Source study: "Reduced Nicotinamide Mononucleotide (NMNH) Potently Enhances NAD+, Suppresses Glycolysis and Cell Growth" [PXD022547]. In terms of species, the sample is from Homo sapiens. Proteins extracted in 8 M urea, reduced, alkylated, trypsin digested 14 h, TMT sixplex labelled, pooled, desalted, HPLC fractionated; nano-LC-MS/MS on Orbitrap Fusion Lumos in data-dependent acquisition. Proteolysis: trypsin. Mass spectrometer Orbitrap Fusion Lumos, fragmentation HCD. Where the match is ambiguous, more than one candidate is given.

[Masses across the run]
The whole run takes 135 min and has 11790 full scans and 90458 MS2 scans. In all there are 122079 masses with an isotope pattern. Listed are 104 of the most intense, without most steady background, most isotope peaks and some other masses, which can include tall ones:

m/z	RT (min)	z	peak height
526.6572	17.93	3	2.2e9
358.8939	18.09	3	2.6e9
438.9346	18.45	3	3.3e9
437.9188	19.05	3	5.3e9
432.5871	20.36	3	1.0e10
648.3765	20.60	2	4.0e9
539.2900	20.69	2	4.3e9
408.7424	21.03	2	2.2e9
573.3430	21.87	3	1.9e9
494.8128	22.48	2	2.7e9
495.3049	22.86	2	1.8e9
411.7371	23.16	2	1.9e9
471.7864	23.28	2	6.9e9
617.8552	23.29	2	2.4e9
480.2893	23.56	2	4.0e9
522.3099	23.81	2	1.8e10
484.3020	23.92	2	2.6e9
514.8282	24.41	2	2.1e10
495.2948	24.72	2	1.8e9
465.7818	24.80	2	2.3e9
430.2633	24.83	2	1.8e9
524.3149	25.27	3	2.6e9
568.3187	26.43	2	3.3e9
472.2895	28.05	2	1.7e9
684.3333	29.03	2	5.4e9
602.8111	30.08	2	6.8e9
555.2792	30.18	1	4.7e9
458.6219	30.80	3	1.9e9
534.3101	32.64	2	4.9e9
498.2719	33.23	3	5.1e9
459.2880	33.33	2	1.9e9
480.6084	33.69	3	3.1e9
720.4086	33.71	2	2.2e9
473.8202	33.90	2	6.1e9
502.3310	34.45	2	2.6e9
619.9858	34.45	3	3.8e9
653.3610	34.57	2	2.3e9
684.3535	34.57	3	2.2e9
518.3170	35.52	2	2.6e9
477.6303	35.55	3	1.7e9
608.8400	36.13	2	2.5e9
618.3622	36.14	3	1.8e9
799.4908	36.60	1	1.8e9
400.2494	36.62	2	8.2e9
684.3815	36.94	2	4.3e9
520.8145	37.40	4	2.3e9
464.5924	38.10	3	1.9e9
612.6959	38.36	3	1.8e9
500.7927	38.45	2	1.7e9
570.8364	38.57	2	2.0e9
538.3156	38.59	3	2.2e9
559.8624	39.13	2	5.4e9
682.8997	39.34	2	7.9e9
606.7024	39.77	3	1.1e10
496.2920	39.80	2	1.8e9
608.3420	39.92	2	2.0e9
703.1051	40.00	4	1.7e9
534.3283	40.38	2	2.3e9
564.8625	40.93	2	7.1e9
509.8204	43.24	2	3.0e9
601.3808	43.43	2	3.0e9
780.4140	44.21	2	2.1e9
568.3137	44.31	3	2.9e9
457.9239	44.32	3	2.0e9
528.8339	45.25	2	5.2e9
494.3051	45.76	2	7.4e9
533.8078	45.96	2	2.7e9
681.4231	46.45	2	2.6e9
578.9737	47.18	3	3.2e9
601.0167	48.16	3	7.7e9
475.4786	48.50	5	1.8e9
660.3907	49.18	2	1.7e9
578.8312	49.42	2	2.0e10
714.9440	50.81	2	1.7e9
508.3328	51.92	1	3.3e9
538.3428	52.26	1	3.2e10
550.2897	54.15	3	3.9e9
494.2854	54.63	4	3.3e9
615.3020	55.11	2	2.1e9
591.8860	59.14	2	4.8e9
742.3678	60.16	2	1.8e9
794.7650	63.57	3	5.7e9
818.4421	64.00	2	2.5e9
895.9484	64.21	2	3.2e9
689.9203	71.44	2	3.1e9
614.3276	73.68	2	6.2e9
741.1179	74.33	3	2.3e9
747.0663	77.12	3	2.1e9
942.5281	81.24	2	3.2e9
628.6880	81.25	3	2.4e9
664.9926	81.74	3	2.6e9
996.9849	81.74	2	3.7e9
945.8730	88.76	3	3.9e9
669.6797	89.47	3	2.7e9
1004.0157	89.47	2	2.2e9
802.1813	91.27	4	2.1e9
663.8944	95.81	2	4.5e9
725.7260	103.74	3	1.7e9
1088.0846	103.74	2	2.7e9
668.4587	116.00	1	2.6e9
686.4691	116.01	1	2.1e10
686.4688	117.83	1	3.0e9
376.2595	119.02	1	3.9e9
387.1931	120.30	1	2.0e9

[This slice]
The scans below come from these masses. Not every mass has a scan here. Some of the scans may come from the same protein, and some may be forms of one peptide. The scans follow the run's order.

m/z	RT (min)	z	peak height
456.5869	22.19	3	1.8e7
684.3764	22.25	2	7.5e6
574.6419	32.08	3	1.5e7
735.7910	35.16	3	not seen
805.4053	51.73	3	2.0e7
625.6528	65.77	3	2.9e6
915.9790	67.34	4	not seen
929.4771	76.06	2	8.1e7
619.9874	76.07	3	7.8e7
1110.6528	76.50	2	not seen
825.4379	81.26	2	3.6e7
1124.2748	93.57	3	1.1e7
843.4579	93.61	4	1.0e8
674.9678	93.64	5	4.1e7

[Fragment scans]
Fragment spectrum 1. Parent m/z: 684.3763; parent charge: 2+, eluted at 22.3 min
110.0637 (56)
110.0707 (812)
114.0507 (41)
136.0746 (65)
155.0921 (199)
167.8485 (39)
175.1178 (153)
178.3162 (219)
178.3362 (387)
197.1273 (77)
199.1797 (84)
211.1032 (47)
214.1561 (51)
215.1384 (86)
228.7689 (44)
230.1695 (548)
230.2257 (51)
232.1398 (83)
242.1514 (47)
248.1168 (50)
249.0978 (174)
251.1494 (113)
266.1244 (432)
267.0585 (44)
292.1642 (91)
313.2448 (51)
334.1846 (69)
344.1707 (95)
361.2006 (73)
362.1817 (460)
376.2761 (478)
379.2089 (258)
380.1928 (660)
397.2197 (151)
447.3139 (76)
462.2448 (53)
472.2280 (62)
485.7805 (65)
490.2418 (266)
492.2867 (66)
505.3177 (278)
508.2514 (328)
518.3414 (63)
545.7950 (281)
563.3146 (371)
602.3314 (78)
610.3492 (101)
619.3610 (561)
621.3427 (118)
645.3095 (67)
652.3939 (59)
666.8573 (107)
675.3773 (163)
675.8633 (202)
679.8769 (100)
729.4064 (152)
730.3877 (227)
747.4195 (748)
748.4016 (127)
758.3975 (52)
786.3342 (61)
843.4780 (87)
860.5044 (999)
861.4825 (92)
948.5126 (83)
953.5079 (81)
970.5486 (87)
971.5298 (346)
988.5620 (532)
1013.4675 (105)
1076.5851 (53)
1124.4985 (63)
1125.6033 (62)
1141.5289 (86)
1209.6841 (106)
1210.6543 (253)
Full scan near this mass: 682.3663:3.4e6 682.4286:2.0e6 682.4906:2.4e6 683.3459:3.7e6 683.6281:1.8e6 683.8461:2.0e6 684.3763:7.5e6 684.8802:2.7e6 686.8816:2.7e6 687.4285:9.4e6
Leading candidate: ELHQLQNEK(+229.16), probability 0.99
Source protein: STE20-like serine/threonine-protein kinase (SLK, Q9H2G2)
Peaks accounted for: 860.5044 -> y5 | 110.0707 -> imm(H) | 747.4195 -> y4 | 380.1928 -> b3 | 619.3610 -> y3 | 230.1695 -> tag ion | 988.5620 -> y6 | 376.2761 -> y1 | 362.1817 -> b3-H2O | 266.1244 -> internal HQ | 563.3146 -> y7^2 | 971.5298 -> y6-NH3 | 508.2514 -> b4 | 505.3177 -> y2 | 490.2418 -> b4-H2O | 379.2089 -> internal LHQ | 730.3877 -> y4-NH3 | 675.8633 -> precursor-NH3^2 | 675.3773 -> precursor-H2O^2 | 729.4064 -> y4-H2O | 251.1494 -> internal LH | 970.5486 -> y6-H2O | 843.4780 -> y5-NH3 | 215.1384 -> a2 | 602.3314 -> y3-NH3 | 485.7805 -> y6-H2O^2 | 214.1561 -> internal QL-CO | 242.1514 -> internal QL

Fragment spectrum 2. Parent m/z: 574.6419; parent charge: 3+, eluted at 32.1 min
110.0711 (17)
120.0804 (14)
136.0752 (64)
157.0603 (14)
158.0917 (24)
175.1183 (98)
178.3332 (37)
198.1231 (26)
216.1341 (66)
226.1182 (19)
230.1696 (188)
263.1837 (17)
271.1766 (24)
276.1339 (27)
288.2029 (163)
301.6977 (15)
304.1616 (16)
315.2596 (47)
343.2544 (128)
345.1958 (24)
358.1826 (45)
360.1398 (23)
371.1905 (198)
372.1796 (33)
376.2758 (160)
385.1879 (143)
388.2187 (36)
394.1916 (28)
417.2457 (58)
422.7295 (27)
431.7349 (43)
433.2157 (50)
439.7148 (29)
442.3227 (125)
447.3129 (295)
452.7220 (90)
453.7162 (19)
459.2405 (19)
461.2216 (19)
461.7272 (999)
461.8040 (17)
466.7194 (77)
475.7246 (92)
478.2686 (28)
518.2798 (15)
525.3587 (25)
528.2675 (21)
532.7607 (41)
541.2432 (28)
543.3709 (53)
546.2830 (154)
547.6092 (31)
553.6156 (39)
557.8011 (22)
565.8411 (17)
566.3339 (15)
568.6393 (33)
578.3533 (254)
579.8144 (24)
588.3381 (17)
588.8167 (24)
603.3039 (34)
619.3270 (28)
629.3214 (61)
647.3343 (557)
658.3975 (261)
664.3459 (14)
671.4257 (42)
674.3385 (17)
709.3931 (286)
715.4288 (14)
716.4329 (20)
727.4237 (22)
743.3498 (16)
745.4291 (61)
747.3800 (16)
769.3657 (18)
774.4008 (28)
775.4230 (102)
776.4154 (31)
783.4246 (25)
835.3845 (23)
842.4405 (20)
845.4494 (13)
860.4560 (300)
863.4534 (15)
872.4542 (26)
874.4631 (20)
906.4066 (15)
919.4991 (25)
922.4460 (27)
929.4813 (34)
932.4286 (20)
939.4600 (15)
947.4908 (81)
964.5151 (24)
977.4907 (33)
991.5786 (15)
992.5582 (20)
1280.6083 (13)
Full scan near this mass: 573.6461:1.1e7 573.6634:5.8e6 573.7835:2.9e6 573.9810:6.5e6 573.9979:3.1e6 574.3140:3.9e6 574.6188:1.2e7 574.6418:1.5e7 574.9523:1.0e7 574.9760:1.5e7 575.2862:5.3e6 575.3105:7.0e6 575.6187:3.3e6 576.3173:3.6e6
Leading candidate: IVTDSDSK(+229.16)TEELR, probability 0.65
Source protein: STE20-like serine/threonine-protein kinase (SLK, Q9H2G2), if the peptide is right
Peaks accounted for: 647.3343 -> y5 | 230.1696 -> tag ion | 288.2029 -> y2 | 546.2830 -> y4 | 175.1183 -> y1 | 629.3214 -> y5-H2O | 417.2457 -> y3 | 568.6393 -> precursor-H2O^3 | 774.4008 -> b12^2 | 579.8144 -> b9-H2O^2 | 588.8167 -> b9^2 | 158.0917 -> y1-NH3 | 271.1766 -> y2-NH3

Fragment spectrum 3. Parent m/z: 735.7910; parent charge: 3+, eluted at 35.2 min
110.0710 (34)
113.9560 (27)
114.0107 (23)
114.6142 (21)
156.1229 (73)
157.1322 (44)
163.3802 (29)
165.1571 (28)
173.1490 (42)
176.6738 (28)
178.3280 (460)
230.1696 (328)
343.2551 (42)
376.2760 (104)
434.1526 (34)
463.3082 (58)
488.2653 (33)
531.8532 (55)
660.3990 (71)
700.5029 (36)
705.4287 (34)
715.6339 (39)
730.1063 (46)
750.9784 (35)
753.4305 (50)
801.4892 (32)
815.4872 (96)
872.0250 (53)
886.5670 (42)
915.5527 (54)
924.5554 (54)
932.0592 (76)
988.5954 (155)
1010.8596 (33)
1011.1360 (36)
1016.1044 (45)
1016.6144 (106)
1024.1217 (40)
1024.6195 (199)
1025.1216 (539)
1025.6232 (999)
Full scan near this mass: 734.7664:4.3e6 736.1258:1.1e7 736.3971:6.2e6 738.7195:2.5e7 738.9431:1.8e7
Leading candidate: (+229.16)-IK(+229.16)GEQEK(+229.16)ELSK(+229.16), probability 0.99
Source protein: STE20-like serine/threonine-protein kinase (SLK, Q9H2G2)
Peaks accounted for: 230.1696 -> tag ion | 376.2760 -> y1 | 815.4872 -> b8^2 | 932.0592 -> y10^2 | 660.3990 -> y7^2 | 463.3082 -> y2 | 531.8532 -> y5^2 | 915.5527 -> b10^2 | 872.0250 -> b9^2 | 753.4305 -> y9^2 | 730.1063 -> precursor-NH3^3 | 886.5670 -> b4 | 343.2551 -> b1 | 700.5029 -> b2 | 750.9784 -> b7^2 | 705.4287 -> y4

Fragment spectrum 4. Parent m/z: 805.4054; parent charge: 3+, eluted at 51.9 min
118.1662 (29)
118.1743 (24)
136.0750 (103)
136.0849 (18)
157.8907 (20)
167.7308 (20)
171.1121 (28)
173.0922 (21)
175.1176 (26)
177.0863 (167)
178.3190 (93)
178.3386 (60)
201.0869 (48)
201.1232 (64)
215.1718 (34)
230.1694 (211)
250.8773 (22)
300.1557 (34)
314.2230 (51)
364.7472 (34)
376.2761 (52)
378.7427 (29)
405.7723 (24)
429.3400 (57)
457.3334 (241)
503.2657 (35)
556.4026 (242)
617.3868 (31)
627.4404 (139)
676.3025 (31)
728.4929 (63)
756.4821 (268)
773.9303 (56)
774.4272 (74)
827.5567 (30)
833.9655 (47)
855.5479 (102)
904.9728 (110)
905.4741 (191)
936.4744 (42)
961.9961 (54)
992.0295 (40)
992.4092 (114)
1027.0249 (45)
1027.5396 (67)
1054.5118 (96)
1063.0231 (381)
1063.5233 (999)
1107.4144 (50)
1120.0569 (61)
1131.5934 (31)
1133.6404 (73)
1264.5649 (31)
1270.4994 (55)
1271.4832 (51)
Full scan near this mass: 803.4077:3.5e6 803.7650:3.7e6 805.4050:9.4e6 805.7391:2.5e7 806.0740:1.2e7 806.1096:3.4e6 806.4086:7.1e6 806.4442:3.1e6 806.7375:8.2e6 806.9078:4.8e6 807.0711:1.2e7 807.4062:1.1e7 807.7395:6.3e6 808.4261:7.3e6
Leading candidate: K(+229.16)VVAEVYDQERFDNSDLSA, probability 0.60 or (+229.16)-KVVAEVYDQERFDNSDLSA, probability 0.35
Source protein: Poly(U)-binding-splicing factor PUF60 (PUF60, Q9UHX1)
Peaks accounted for under the best match: 1063.0231 -> b16^2 | 756.4821 -> b5 | 556.4026 -> b3 | 457.3334 -> b2 | 230.1694 -> tag ion | 905.4741 -> b13^2 iso1 | 177.0863 -> y2 | 627.4404 -> b4 | 904.9728 -> b13^2 | 136.0750 -> imm(Y) | 855.5479 -> b6 | 1054.5118 -> b16-NH3^2 | 774.4272 -> b11^2 iso1 | 1133.6404 -> b8 | 201.1232 -> internal LS | 429.3400 -> a2 | 773.9303 -> b11^2 | 961.9961 -> b14^2 | 314.2230 -> b4^2 | 201.0869 -> internal AE | 300.1557 -> internal VAE | 827.5567 -> a6 | 378.7427 -> b5^2 | 171.1121 -> internal VA | 173.0922 -> internal AE-CO

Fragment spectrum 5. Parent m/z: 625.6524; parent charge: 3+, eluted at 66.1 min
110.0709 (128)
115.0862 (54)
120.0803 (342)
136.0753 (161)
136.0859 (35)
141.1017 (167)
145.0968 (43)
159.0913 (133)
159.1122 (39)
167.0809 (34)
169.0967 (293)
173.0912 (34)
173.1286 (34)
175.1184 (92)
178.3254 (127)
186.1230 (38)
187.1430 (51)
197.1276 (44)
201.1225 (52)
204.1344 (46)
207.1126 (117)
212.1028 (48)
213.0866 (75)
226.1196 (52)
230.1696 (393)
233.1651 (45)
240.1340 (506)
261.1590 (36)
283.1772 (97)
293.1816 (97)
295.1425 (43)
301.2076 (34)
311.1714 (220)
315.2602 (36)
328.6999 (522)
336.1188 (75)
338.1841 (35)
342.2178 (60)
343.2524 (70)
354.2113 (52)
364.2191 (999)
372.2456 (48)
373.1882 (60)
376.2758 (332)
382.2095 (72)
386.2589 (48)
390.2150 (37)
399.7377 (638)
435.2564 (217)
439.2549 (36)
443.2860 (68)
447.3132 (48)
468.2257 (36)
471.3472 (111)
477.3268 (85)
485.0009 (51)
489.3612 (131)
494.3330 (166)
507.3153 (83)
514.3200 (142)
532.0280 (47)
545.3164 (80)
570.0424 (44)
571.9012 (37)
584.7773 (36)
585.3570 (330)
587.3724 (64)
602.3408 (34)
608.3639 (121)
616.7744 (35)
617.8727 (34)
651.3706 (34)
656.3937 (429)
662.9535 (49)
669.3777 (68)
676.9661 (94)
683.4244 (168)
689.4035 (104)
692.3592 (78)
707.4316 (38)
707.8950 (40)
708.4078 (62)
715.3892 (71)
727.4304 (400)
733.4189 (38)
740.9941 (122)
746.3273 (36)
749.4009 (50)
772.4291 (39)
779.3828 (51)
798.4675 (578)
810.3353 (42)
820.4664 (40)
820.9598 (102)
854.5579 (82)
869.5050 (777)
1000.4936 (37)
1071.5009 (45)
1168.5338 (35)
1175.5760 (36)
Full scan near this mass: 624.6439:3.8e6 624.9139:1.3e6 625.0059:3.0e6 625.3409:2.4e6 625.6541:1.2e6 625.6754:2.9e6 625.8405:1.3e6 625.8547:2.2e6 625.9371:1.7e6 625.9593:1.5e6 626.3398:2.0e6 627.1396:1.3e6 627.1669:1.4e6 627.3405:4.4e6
Leading candidate: (+229.16)-SIDM(+15.99)SWDSVTMK(+229.16) selected as M+1, probability 0.70
Source protein: Poly(U)-binding-splicing factor PUF60 (PUF60, Q9UHX1), if the peptide is right
Peaks accounted for: 230.1696 -> tag ion | 376.2758 -> y1 | 159.0913 -> imm(W) | 608.3639 -> y3 | 507.3153 -> y2 | 545.3164 -> b3 | 779.3828 -> b5 | 707.4316 -> y4

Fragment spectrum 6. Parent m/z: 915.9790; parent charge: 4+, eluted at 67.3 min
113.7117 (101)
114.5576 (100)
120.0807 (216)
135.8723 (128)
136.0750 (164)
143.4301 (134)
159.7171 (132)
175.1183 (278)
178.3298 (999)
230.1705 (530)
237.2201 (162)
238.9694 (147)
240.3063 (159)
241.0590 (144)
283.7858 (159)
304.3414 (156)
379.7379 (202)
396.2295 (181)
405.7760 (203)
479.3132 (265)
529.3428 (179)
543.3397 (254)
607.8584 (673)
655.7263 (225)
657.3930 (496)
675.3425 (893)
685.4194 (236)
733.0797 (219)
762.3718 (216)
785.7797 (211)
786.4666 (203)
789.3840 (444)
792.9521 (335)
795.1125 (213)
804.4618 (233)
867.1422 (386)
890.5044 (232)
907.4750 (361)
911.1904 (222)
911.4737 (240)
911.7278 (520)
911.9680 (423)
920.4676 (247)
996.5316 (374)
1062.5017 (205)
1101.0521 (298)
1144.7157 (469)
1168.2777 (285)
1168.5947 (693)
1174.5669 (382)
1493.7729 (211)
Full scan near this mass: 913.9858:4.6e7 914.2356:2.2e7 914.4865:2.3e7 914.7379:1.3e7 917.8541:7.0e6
Leading candidate: (+229.16)-K(+229.16)LQEQEVFFK(+229.16)MTGESEC(+57.02)LNPSTQSR, probability 0.99
Source protein: STE20-like serine/threonine-protein kinase (SLK, Q9H2G2)
Peaks accounted for: 675.3425 -> y6 | 607.8584 -> b6^2 | 230.1705 -> tag ion | 911.7278 -> precursor-NH3^4 | 657.3930 -> b7^2 | 789.3840 -> y7 | 867.1422 -> b16^3 | 1174.5669 -> y18^2 | 175.1183 -> y1 | 479.3132 -> b4^2 | 543.3397 -> b5^2 | 920.4676 -> b17^3 | 911.4737 -> precursor-H2O^4 | 804.4618 -> b9^2 | 655.7263 -> b10^3 | 733.0797 -> b12^3 | 120.0807 -> imm(F) | 795.1125 -> b14^3 | 1493.7729 -> b19^2 | 1062.5017 -> y9 | 405.7760 -> b3-H2O^2

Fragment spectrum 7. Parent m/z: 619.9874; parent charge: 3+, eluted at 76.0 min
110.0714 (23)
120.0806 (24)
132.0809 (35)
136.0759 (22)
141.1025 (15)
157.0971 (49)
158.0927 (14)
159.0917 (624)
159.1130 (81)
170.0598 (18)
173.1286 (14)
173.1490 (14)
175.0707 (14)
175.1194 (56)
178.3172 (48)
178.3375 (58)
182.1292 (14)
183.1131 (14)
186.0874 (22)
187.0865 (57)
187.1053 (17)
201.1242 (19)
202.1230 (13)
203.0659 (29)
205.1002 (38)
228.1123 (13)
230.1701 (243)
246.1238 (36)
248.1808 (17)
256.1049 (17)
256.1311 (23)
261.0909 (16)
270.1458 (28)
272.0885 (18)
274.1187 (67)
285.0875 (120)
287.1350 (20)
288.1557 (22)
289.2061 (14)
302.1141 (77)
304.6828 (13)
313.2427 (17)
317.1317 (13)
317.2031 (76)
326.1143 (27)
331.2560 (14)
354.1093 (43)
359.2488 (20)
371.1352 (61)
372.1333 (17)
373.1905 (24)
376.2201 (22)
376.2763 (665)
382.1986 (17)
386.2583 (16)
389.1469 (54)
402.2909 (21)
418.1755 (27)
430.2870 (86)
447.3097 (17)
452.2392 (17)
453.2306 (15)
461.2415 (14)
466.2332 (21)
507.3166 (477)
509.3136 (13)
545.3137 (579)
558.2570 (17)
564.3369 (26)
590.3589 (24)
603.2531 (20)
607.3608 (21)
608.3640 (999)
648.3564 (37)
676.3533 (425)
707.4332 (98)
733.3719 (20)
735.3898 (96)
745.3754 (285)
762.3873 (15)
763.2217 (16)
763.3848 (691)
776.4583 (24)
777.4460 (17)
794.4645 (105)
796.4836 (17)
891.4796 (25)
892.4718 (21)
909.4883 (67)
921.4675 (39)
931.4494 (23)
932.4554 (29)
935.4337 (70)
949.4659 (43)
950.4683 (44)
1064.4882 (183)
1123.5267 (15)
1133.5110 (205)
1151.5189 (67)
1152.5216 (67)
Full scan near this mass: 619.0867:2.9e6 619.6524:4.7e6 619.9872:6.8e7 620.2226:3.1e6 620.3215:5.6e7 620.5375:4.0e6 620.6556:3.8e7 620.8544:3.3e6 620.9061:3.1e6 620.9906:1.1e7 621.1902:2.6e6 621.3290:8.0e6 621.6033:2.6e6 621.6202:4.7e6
Leading candidate: (+229.16)-SIDMSWDSVTMK(+229.16), probability 0.99
Source protein: Poly(U)-binding-splicing factor PUF60 (PUF60, Q9UHX1)
Peaks accounted for: 608.3640 -> y3 | 763.3848 -> b5 | 376.2763 -> y1 | 159.0917 -> imm(W) | 545.3137 -> b3 | 507.3166 -> y2 | 676.3533 -> b4 | 745.3754 -> b5-H2O | 230.1701 -> tag ion | 1133.5110 -> b8-H2O | 1064.4882 -> b7 | 794.4645 -> y5 | 707.4332 -> y4 | 735.3898 -> a5 | 430.2870 -> b2 | 302.1141 -> internal WD | 317.2031 -> b1 | 274.1187 -> internal SW | 909.4883 -> y6 | 1152.5216 -> b8 iso1 | 1151.5189 -> b8 | 371.1352 -> internal SWD-H2O | 389.1469 -> internal SWD | 950.4683 -> b6 iso1 | 949.4659 -> b6 | 921.4675 -> a6 | 648.3564 -> a4 | 246.1238 -> internal SW-CO | 203.0659 -> internal DS | 270.1458 -> internal SVT-H2O | 891.4796 -> y6-H2O | 590.3589 -> y3-H2O | 776.4583 -> y5-H2O | 931.4494 -> b6-H2O | 288.1557 -> internal SVT | 892.4718 -> y6-NH3 | 402.2909 -> a2 | 359.2488 -> y1-NH3 | 201.1242 -> internal VT | 1123.5267 -> a8 | 183.1131 -> internal VT-H2O | 175.0707 -> internal DS-CO | 173.1286 -> internal VT-CO | 289.2061 -> a1 | 304.6828 -> y3^2

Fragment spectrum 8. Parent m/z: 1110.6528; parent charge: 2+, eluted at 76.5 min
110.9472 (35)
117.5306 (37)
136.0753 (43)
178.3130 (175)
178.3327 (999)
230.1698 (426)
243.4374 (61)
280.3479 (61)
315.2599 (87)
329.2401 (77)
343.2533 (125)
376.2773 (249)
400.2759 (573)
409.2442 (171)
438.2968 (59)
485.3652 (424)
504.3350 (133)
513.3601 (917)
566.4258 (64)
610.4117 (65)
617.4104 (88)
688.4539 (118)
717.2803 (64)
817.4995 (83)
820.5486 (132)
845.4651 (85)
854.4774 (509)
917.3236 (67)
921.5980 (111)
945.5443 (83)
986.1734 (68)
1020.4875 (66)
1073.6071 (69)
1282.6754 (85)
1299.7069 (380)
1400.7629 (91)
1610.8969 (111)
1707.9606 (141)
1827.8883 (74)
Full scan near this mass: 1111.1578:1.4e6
Leading candidate: (+229.16)-LGLPPLTPEQQEALQK(+229.16), probability 0.99
Source protein: Poly(U)-binding-splicing factor PUF60 (PUF60, Q9UHX1)
Peaks accounted for: 513.3601 -> b3 | 400.2759 -> b2 | 854.4774 -> y13^2 | 230.1698 -> tag ion | 485.3652 -> a3 | 1299.7069 -> y9 | 376.2773 -> y1 | 409.2442 -> internal PPLT | 1707.9606 -> y13 | 504.3350 -> y2 | 820.5486 -> b6 | 343.2533 -> b1 | 688.4539 -> y4 | 921.5980 -> b7 | 1610.8969 -> y12 | 1400.7629 -> y10 | 617.4104 -> y3 | 315.2599 -> a1 | 1282.6754 -> y9-NH3 | 845.4651 -> y13-H2O^2 | 817.4995 -> y5 | 945.5443 -> y6 | 1073.6071 -> y7 | 610.4117 -> b4

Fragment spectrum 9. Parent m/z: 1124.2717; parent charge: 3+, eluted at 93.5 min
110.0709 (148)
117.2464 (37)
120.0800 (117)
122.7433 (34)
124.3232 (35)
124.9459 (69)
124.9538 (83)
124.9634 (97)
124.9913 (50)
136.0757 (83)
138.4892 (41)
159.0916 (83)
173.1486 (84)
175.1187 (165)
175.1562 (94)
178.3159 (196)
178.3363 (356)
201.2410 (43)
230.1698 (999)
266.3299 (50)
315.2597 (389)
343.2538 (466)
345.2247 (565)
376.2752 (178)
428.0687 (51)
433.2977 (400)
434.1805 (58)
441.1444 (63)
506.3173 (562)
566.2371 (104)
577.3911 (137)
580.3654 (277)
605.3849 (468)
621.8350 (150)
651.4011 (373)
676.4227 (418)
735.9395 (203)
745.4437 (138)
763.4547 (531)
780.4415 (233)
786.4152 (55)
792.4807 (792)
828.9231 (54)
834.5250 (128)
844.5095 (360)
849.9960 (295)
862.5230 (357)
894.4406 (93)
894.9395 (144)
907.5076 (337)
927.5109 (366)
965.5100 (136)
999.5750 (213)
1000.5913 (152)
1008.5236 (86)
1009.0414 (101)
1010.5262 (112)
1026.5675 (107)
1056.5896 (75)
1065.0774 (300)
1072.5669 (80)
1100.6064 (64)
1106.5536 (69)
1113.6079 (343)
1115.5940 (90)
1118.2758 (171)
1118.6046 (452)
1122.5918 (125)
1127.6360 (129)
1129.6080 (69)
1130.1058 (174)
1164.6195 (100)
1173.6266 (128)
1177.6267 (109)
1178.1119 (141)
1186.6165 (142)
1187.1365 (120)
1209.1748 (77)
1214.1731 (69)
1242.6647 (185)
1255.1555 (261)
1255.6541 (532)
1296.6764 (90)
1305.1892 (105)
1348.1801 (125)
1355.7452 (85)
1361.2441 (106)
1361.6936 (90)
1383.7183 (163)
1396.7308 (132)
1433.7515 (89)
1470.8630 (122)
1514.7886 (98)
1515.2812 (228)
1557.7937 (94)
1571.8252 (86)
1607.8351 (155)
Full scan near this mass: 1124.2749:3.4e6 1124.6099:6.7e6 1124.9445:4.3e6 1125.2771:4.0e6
Leading candidate: (+229.16)-IYVASVHQDLSDDDIK(+229.16)SVFEAFGK(+229.16), probability 0.99
Source protein: Poly(U)-binding-splicing factor PUF60 (PUF60, Q9UHX1)
Peaks accounted for: 230.1698 -> tag ion | 792.4807 -> y10^2 | 506.3173 -> b2 | 1255.6541 -> y18^2 iso1 | 763.4547 -> b5 | 605.3849 -> b3 | 343.2538 -> b1 | 1118.6046 -> precursor-NH3^3 | 676.4227 -> b4 | 433.2977 -> y2 | 315.2597 -> a1 | 651.4011 -> y4 | 927.5109 -> y6 | 844.5095 -> b6-H2O | 862.5230 -> b6 | 1113.6079 -> y8 | 907.5076 -> y12^2 | 1065.0774 -> y15^2 | 849.9960 -> y11^2 | 580.3654 -> y3 | 1255.1555 -> y18^2 | 780.4415 -> y5 | 1515.2812 -> y23^2 iso1 | 999.5750 -> b7 | 735.9395 -> y9^2 | 1242.6647 -> b9 | 376.2752 -> y1 | 1130.1058 -> b16^2 iso1 | 1118.2758 -> precursor-H2O^3 | 1383.7183 -> y21^2 | 621.8350 -> b9^2 | 110.0709 -> imm(H) | 894.9395 -> b14^2 iso1 | 1186.6165 -> y17^2 | 1178.1119 -> y17-NH3^2 | 745.4437 -> b5-H2O | 577.3911 -> a3 | 1127.6360 -> b8 | 834.5250 -> a6 | 1122.5918 -> y16^2 | 1348.1801 -> y20^2 | 1470.8630 -> y9 | 120.0800 -> imm(F) | 1177.6267 -> y17-H2O^2 | 1026.5675 -> y7 | 1164.6195 -> b17-NH3^2 | 1514.7886 -> y23^2 | 1557.7937 -> b12 | 894.4406 -> b14^2 | 1008.5236 -> y14^2 | 1355.7452 -> b10 | 136.0757 -> imm(Y) | 1129.6080 -> b16^2

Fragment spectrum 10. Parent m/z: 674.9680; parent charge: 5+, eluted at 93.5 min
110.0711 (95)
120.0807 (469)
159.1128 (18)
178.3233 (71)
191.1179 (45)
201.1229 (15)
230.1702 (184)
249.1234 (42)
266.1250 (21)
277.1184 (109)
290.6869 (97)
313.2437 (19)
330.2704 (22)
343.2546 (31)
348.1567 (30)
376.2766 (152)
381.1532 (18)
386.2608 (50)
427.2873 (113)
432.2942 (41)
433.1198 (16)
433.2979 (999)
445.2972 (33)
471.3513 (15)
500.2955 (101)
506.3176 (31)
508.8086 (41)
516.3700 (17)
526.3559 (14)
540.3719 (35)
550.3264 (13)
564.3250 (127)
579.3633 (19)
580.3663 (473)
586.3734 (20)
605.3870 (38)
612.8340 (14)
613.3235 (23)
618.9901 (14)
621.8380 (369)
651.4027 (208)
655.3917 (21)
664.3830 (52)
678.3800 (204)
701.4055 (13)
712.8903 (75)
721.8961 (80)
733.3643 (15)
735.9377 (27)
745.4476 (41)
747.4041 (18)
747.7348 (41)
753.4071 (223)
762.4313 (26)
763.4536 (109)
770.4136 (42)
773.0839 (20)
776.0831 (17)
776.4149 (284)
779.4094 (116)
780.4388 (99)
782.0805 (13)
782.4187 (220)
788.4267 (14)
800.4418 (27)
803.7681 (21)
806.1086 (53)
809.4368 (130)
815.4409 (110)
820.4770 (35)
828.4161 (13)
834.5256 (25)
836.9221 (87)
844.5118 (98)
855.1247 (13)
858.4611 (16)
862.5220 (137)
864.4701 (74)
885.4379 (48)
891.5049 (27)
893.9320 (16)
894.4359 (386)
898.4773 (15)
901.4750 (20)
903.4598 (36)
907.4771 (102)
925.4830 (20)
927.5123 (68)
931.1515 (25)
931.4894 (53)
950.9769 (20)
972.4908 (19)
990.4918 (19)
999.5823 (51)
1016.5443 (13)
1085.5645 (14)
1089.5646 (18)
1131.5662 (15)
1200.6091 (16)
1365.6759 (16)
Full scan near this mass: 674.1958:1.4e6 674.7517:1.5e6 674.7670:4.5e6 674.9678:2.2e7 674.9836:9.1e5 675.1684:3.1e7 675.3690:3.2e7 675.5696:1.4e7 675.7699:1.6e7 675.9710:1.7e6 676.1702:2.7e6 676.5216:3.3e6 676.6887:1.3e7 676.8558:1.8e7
Same neutral mass as scan 9, at another charge and at about the same time. Shared peaks include that scan's b14^2, y1, y2, y3, y4, y5, y6 and y9^2.
Leading candidate: (+229.16)-IYVASVHQDLSDDDIK(+229.16)SVFEAFGK(+229.16), probability 0.99
Source protein: Poly(U)-binding-splicing factor PUF60 (PUF60, Q9UHX1)
Peaks accounted for: 433.2979 -> y2 | 580.3663 -> y3 | 120.0807 -> imm(F) | 894.4359 -> b14^2 | 621.8380 -> b9^2 | 753.4071 -> b16^3 | 782.4187 -> b17^3 | 651.4027 -> y4 | 678.3800 -> b10^2 | 230.1702 -> tag ion | 376.2766 -> y1 | 862.5220 -> b6 | 564.3250 -> b8^2 | 779.4094 -> b12^2 | 427.2873 -> internal K(+229.16)S-H2O | 815.4409 -> b18^3 | 277.1184 -> internal FE | 763.4536 -> b5 | 907.4771 -> b20^3 | 500.2955 -> b7^2 | 780.4388 -> y5 | 844.5118 -> b6-H2O | 290.6869 -> y3^2 | 110.0711 -> imm(H) | 836.9221 -> b13^2 | 721.8961 -> b11^2 | 712.8903 -> b11-H2O^2 | 864.4701 -> b19^3 | 927.5123 -> y6 | 931.4894 -> b21^3 iso1 | 999.5823 -> b7 | 885.4379 -> b14-H2O^2 | 249.1234 -> internal FE-CO | 745.4476 -> b5-H2O | 605.3870 -> b3 | 445.2972 -> internal K(+229.16)S | 343.2546 -> b1 | 506.3176 -> b2 | 348.1567 -> internal FEA | 735.9377 -> y9^2 | 762.4313 -> y5-H2O | 931.1515 -> b21^3 | 834.5256 -> a6 | 613.3235 -> b9-NH3^2 | 266.1250 -> internal HQ | 950.9769 -> b15^2 | 586.3734 -> internal DIK(+229.16) | 381.1532 -> internal HQD | 433.1198 -> internal SDDD | 471.3513 -> internal IK(+229.16) | 201.1229 -> internal LS | 612.8340 -> b9-H2O^2 | 828.4161 -> b13-NH3^2 | 701.4055 -> internal DDIK(+229.16)

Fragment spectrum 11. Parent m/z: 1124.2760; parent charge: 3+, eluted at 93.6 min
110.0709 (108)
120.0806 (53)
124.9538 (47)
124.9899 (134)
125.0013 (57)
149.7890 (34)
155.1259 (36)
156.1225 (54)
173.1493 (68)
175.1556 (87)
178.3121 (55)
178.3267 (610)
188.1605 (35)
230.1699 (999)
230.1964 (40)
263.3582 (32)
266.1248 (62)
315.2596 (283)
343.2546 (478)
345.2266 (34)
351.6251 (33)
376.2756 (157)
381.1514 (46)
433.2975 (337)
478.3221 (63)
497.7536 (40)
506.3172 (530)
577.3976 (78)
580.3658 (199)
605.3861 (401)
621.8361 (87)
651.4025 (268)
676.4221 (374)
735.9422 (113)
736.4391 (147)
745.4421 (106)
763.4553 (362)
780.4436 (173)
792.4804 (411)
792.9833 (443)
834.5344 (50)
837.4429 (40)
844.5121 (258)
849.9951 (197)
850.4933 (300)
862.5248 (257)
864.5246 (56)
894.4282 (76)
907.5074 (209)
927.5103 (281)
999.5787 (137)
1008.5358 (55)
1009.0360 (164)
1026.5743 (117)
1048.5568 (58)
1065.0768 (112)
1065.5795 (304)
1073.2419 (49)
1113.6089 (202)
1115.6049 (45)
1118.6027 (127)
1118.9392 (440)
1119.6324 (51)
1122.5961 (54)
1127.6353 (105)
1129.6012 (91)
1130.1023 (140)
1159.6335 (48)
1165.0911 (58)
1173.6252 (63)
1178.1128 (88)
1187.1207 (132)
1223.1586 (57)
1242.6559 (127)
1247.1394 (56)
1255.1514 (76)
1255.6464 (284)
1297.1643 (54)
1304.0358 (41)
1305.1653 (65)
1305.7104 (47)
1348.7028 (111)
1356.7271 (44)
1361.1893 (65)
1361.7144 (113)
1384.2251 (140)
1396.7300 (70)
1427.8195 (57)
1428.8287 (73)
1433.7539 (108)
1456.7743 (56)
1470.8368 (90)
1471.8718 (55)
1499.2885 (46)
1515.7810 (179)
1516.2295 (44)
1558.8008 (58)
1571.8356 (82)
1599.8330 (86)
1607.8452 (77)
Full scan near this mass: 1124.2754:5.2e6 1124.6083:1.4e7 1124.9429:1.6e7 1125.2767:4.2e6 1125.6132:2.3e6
The same neutral mass as scan 10, in a different charge state and at about the same time. Shared peaks include that scan's b14^2, y1, y2, y3, y4, y5, y6 and y9^2.
Leading candidate: (+229.16)-IYVASVHQDLSDDDIK(+229.16)SVFEAFGK(+229.16), probability 0.99
Source protein: Poly(U)-binding-splicing factor PUF60 (PUF60, Q9UHX1)
Peaks accounted for: 230.1699 -> tag ion | 506.3172 -> b2 | 343.2546 -> b1 | 792.9833 -> y10^2 iso1 | 1118.9392 -> precursor-NH3^3 iso1 | 792.4804 -> y10^2 | 605.3861 -> b3 | 676.4221 -> b4 | 763.4553 -> b5 | 433.2975 -> y2 | 850.4933 -> y11^2 iso1 | 315.2596 -> a1 | 927.5103 -> y6 | 651.4025 -> y4 | 844.5121 -> b6-H2O | 862.5248 -> b6 | 907.5074 -> y12^2 | 1113.6089 -> y8 | 580.3658 -> y3 | 849.9951 -> y11^2 | 780.4436 -> y5 | 376.2756 -> y1 | 736.4391 -> y9^2 iso1 | 1130.1023 -> b16^2 iso1 | 999.5787 -> b7 | 1118.6027 -> precursor-NH3^3 | 1242.6559 -> b9 | 1026.5743 -> y7 | 735.9422 -> y9^2 | 1065.0768 -> y15^2 | 110.0709 -> imm(H) | 745.4421 -> b5-H2O | 1127.6353 -> b8 | 1129.6012 -> b16^2 | 1178.1128 -> y17-NH3^2 | 621.8361 -> b9^2 | 577.3976 -> a3 | 1255.1514 -> y18^2 | 894.4282 -> b14^2 | 478.3221 -> a2 | 266.1248 -> internal HQ | 1008.5358 -> y14^2 | 1122.5961 -> y16^2 | 120.0806 -> imm(F) | 381.1514 -> internal HQD

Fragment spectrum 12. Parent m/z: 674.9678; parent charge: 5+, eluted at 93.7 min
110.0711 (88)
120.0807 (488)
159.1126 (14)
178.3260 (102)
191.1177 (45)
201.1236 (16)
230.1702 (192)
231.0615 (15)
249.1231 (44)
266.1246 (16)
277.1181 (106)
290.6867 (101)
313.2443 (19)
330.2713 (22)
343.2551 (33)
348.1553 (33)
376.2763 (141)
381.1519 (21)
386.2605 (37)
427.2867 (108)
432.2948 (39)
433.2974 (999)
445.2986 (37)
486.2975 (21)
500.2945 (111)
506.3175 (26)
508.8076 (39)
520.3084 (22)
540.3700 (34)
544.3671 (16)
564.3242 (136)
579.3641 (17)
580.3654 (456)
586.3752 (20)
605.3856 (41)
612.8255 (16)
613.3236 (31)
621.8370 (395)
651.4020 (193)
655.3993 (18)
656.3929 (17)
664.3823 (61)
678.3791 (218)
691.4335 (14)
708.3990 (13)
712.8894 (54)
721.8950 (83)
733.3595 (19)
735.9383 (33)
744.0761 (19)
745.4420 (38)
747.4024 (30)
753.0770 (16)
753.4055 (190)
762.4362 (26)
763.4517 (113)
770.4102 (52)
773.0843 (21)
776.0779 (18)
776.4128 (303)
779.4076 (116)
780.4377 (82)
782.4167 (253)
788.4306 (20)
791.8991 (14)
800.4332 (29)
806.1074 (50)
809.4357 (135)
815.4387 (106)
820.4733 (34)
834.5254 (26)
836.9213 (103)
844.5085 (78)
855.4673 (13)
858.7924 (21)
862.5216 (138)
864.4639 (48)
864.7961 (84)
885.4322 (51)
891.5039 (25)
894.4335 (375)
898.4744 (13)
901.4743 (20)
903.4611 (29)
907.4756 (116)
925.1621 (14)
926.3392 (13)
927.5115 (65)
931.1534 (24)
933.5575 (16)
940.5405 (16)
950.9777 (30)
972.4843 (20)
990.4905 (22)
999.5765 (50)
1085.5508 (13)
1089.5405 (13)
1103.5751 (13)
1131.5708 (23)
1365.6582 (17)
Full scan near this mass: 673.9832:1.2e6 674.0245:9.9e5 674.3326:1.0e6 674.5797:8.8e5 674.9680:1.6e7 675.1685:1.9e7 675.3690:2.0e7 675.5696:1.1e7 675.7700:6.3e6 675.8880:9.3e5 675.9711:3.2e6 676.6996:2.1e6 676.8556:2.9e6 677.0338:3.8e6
Same precursor as scan 10 and at about the same time. Shared peaks include that scan's y1, y2, y3, y3^2, y4, y5, y6 and y9^2.
Leading candidate: (+229.16)-IYVASVHQDLSDDDIK(+229.16)SVFEAFGK(+229.16), probability 0.99
Source protein: Poly(U)-binding-splicing factor PUF60 (PUF60, Q9UHX1)
Peaks accounted for: 433.2974 -> y2 | 120.0807 -> imm(F) | 580.3654 -> y3 | 621.8370 -> b9^2 | 894.4335 -> b14^2 | 782.4167 -> b17^3 | 678.3791 -> b10^2 | 651.4020 -> y4 | 230.1702 -> tag ion | 753.4055 -> b16^3 | 376.2763 -> y1 | 862.5216 -> b6 | 564.3242 -> b8^2 | 907.4756 -> b20^3 | 779.4076 -> b12^2 | 763.4517 -> b5 | 500.2945 -> b7^2 | 427.2867 -> internal K(+229.16)S-H2O | 815.4387 -> b18^3 | 277.1181 -> internal FE | 836.9213 -> b13^2 | 290.6867 -> y3^2 | 110.0711 -> imm(H) | 864.7961 -> b19^3 iso1 | 721.8950 -> b11^2 | 780.4377 -> y5 | 844.5085 -> b6-H2O | 927.5115 -> y6 | 712.8894 -> b11-H2O^2 | 770.4102 -> b12-H2O^2 | 885.4322 -> b14-H2O^2 | 999.5765 -> b7 | 864.4639 -> b19^3 | 249.1231 -> internal FE-CO | 605.3856 -> b3 | 745.4420 -> b5-H2O | 445.2986 -> internal K(+229.16)S | 343.2551 -> b1 | 735.9383 -> y9^2 | 348.1553 -> internal FEA | 613.3236 -> b9-NH3^2 | 950.9777 -> b15^2 | 762.4362 -> y5-H2O | 506.3175 -> b2 | 834.5254 -> a6 | 931.1534 -> b21^3 | 381.1519 -> internal HQD | 586.3752 -> internal DIK(+229.16) | 266.1246 -> internal HQ | 544.3671 -> internal K(+229.16)SV | 201.1236 -> internal LS | 612.8255 -> b9-H2O^2 | 231.0615 -> internal DD | 691.4335 -> internal K(+229.16)SVF

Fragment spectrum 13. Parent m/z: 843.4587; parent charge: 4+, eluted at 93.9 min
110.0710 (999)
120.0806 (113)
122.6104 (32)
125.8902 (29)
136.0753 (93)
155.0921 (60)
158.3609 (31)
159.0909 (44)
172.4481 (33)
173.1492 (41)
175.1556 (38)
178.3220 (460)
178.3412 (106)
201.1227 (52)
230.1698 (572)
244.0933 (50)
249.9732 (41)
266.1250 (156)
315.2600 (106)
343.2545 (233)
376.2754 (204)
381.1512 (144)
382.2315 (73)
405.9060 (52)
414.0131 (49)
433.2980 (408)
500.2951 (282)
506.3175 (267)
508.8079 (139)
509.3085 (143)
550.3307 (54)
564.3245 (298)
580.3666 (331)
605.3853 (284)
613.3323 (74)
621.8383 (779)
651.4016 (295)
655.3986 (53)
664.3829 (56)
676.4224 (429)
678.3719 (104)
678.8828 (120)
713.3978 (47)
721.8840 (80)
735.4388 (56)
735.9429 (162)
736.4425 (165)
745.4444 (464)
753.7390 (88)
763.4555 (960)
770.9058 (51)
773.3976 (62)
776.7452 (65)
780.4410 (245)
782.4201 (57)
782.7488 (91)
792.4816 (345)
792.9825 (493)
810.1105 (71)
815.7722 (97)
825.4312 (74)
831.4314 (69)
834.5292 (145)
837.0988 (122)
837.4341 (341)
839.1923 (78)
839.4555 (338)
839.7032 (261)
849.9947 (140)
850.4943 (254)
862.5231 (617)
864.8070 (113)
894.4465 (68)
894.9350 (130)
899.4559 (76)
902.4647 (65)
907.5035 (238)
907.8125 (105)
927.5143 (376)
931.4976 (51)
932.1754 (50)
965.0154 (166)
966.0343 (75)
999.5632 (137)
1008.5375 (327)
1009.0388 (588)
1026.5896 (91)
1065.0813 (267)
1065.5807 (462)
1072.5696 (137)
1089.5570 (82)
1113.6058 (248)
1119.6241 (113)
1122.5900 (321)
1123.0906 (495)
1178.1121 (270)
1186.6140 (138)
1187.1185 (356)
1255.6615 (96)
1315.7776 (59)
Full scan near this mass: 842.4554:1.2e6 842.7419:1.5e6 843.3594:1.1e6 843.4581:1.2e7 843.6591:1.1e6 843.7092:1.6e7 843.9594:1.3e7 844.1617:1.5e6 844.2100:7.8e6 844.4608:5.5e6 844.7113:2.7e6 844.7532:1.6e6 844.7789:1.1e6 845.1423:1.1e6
The same neutral mass as scan 11, at another charge and at about the same time. The peaks in common include scan 11's y8, y9^2, y10^2, y11^2, y12^2, y14^2, y15^2 and y16^2.
Leading candidate: (+229.16)-IYVASVHQDLSDDDIK(+229.16)SVFEAFGK(+229.16), probability 0.99
Source protein: Poly(U)-binding-splicing factor PUF60 (PUF60, Q9UHX1)
Peaks accounted for: 110.0710 -> imm(H) | 763.4555 -> b5 | 621.8383 -> b9^2 | 862.5231 -> b6 | 1009.0388 -> y14^2 iso1 | 230.1698 -> tag ion | 1123.0906 -> y16^2 iso1 | 792.9825 -> y10^2 iso1 | 745.4444 -> b5-H2O | 1065.5807 -> y15^2 iso1 | 676.4224 -> b4 | 433.2980 -> y2 | 927.5143 -> y6 | 1187.1185 -> y17^2 iso1 | 792.4816 -> y10^2 | 837.4341 -> y18^3 iso1 | 580.3666 -> y3 | 1008.5375 -> y14^2 | 1122.5900 -> y16^2 | 564.3245 -> b8^2 | 651.4016 -> y4 | 605.3853 -> b3 | 500.2951 -> b7^2 | 1178.1121 -> y17-NH3^2 | 1065.0813 -> y15^2 | 506.3175 -> b2 | 850.4943 -> y11^2 iso1 | 1113.6058 -> y8 | 780.4410 -> y5 | 907.5035 -> y12^2 | 343.2545 -> b1 | 376.2754 -> y1 | 965.0154 -> y13^2 | 736.4425 -> y9^2 iso1 | 735.9429 -> y9^2 | 266.1250 -> internal HQ | 834.5292 -> a6 | 381.1512 -> internal HQD | 849.9947 -> y11^2 | 1186.6140 -> y17^2 | 837.0988 -> y18^3 | 120.0806 -> imm(F) | 315.2600 -> a1 | 678.3719 -> b10^2 | 136.0753 -> imm(Y) | 782.7488 -> b17^3 iso1 | 1026.5896 -> y7 | 839.1923 -> precursor-NH3^4 | 613.3323 -> b9-NH3^2 | 894.4465 -> b14^2 | 782.4201 -> b17^3 | 201.1227 -> internal LS | 770.9058 -> b12-NH3^2 | 244.0933 -> internal QD

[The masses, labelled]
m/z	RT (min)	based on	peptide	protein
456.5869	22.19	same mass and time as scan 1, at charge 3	ELHQLQNEK(+229.16)	SLK
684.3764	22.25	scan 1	ELHQLQNEK(+229.16)	SLK
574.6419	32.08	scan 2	IVTDSDSK(+229.16)TEELR (uncertain)	SLK, if the peptide is right
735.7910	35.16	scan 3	(+229.16)-IK(+229.16)GEQEK(+229.16)ELSK(+229.16)	SLK
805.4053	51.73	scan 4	K(+229.16)VVAEVYDQERFDNSDLSA (site uncertain)	PUF60
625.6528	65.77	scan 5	(+229.16)-SIDM(+15.99)SWDSVTMK(+229.16) selected as M+1 (uncertain)	PUF60, if the peptide is right
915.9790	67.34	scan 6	(+229.16)-K(+229.16)LQEQEVFFK(+229.16)MTGESEC(+57.02)LNPSTQSR	SLK
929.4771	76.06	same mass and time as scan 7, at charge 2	(+229.16)-SIDMSWDSVTMK(+229.16)	PUF60
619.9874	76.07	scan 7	(+229.16)-SIDMSWDSVTMK(+229.16)	PUF60
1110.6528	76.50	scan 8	(+229.16)-LGLPPLTPEQQEALQK(+229.16)	PUF60
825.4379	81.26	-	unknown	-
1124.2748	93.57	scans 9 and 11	(+229.16)-IYVASVHQDLSDDDIK(+229.16)SVFEAFGK(+229.16)	PUF60
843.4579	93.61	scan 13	(+229.16)-IYVASVHQDLSDDDIK(+229.16)SVFEAFGK(+229.16)	PUF60
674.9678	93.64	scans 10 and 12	(+229.16)-IYVASVHQDLSDDDIK(+229.16)SVFEAFGK(+229.16)	PUF60

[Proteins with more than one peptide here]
- Scans 1, 3 and 6: 3 peptides of STE20-like serine/threonine-protein kinase (SLK, Q9H2G2). These scans cover residues 907-917, 1144-1152 and 1196-1220 of its 1235 residues. Scan 2 may belong here too.
- Scans 4, 7, 8, 9, 10, 11, 12 and 13: 4 peptides of Poly(U)-binding-splicing factor PUF60 (PUF60, Q9UHX1). These scans cover residues 54-69, 157-168, 228-251 and 541-559 of its 559 residues. Scan 5 may belong here too.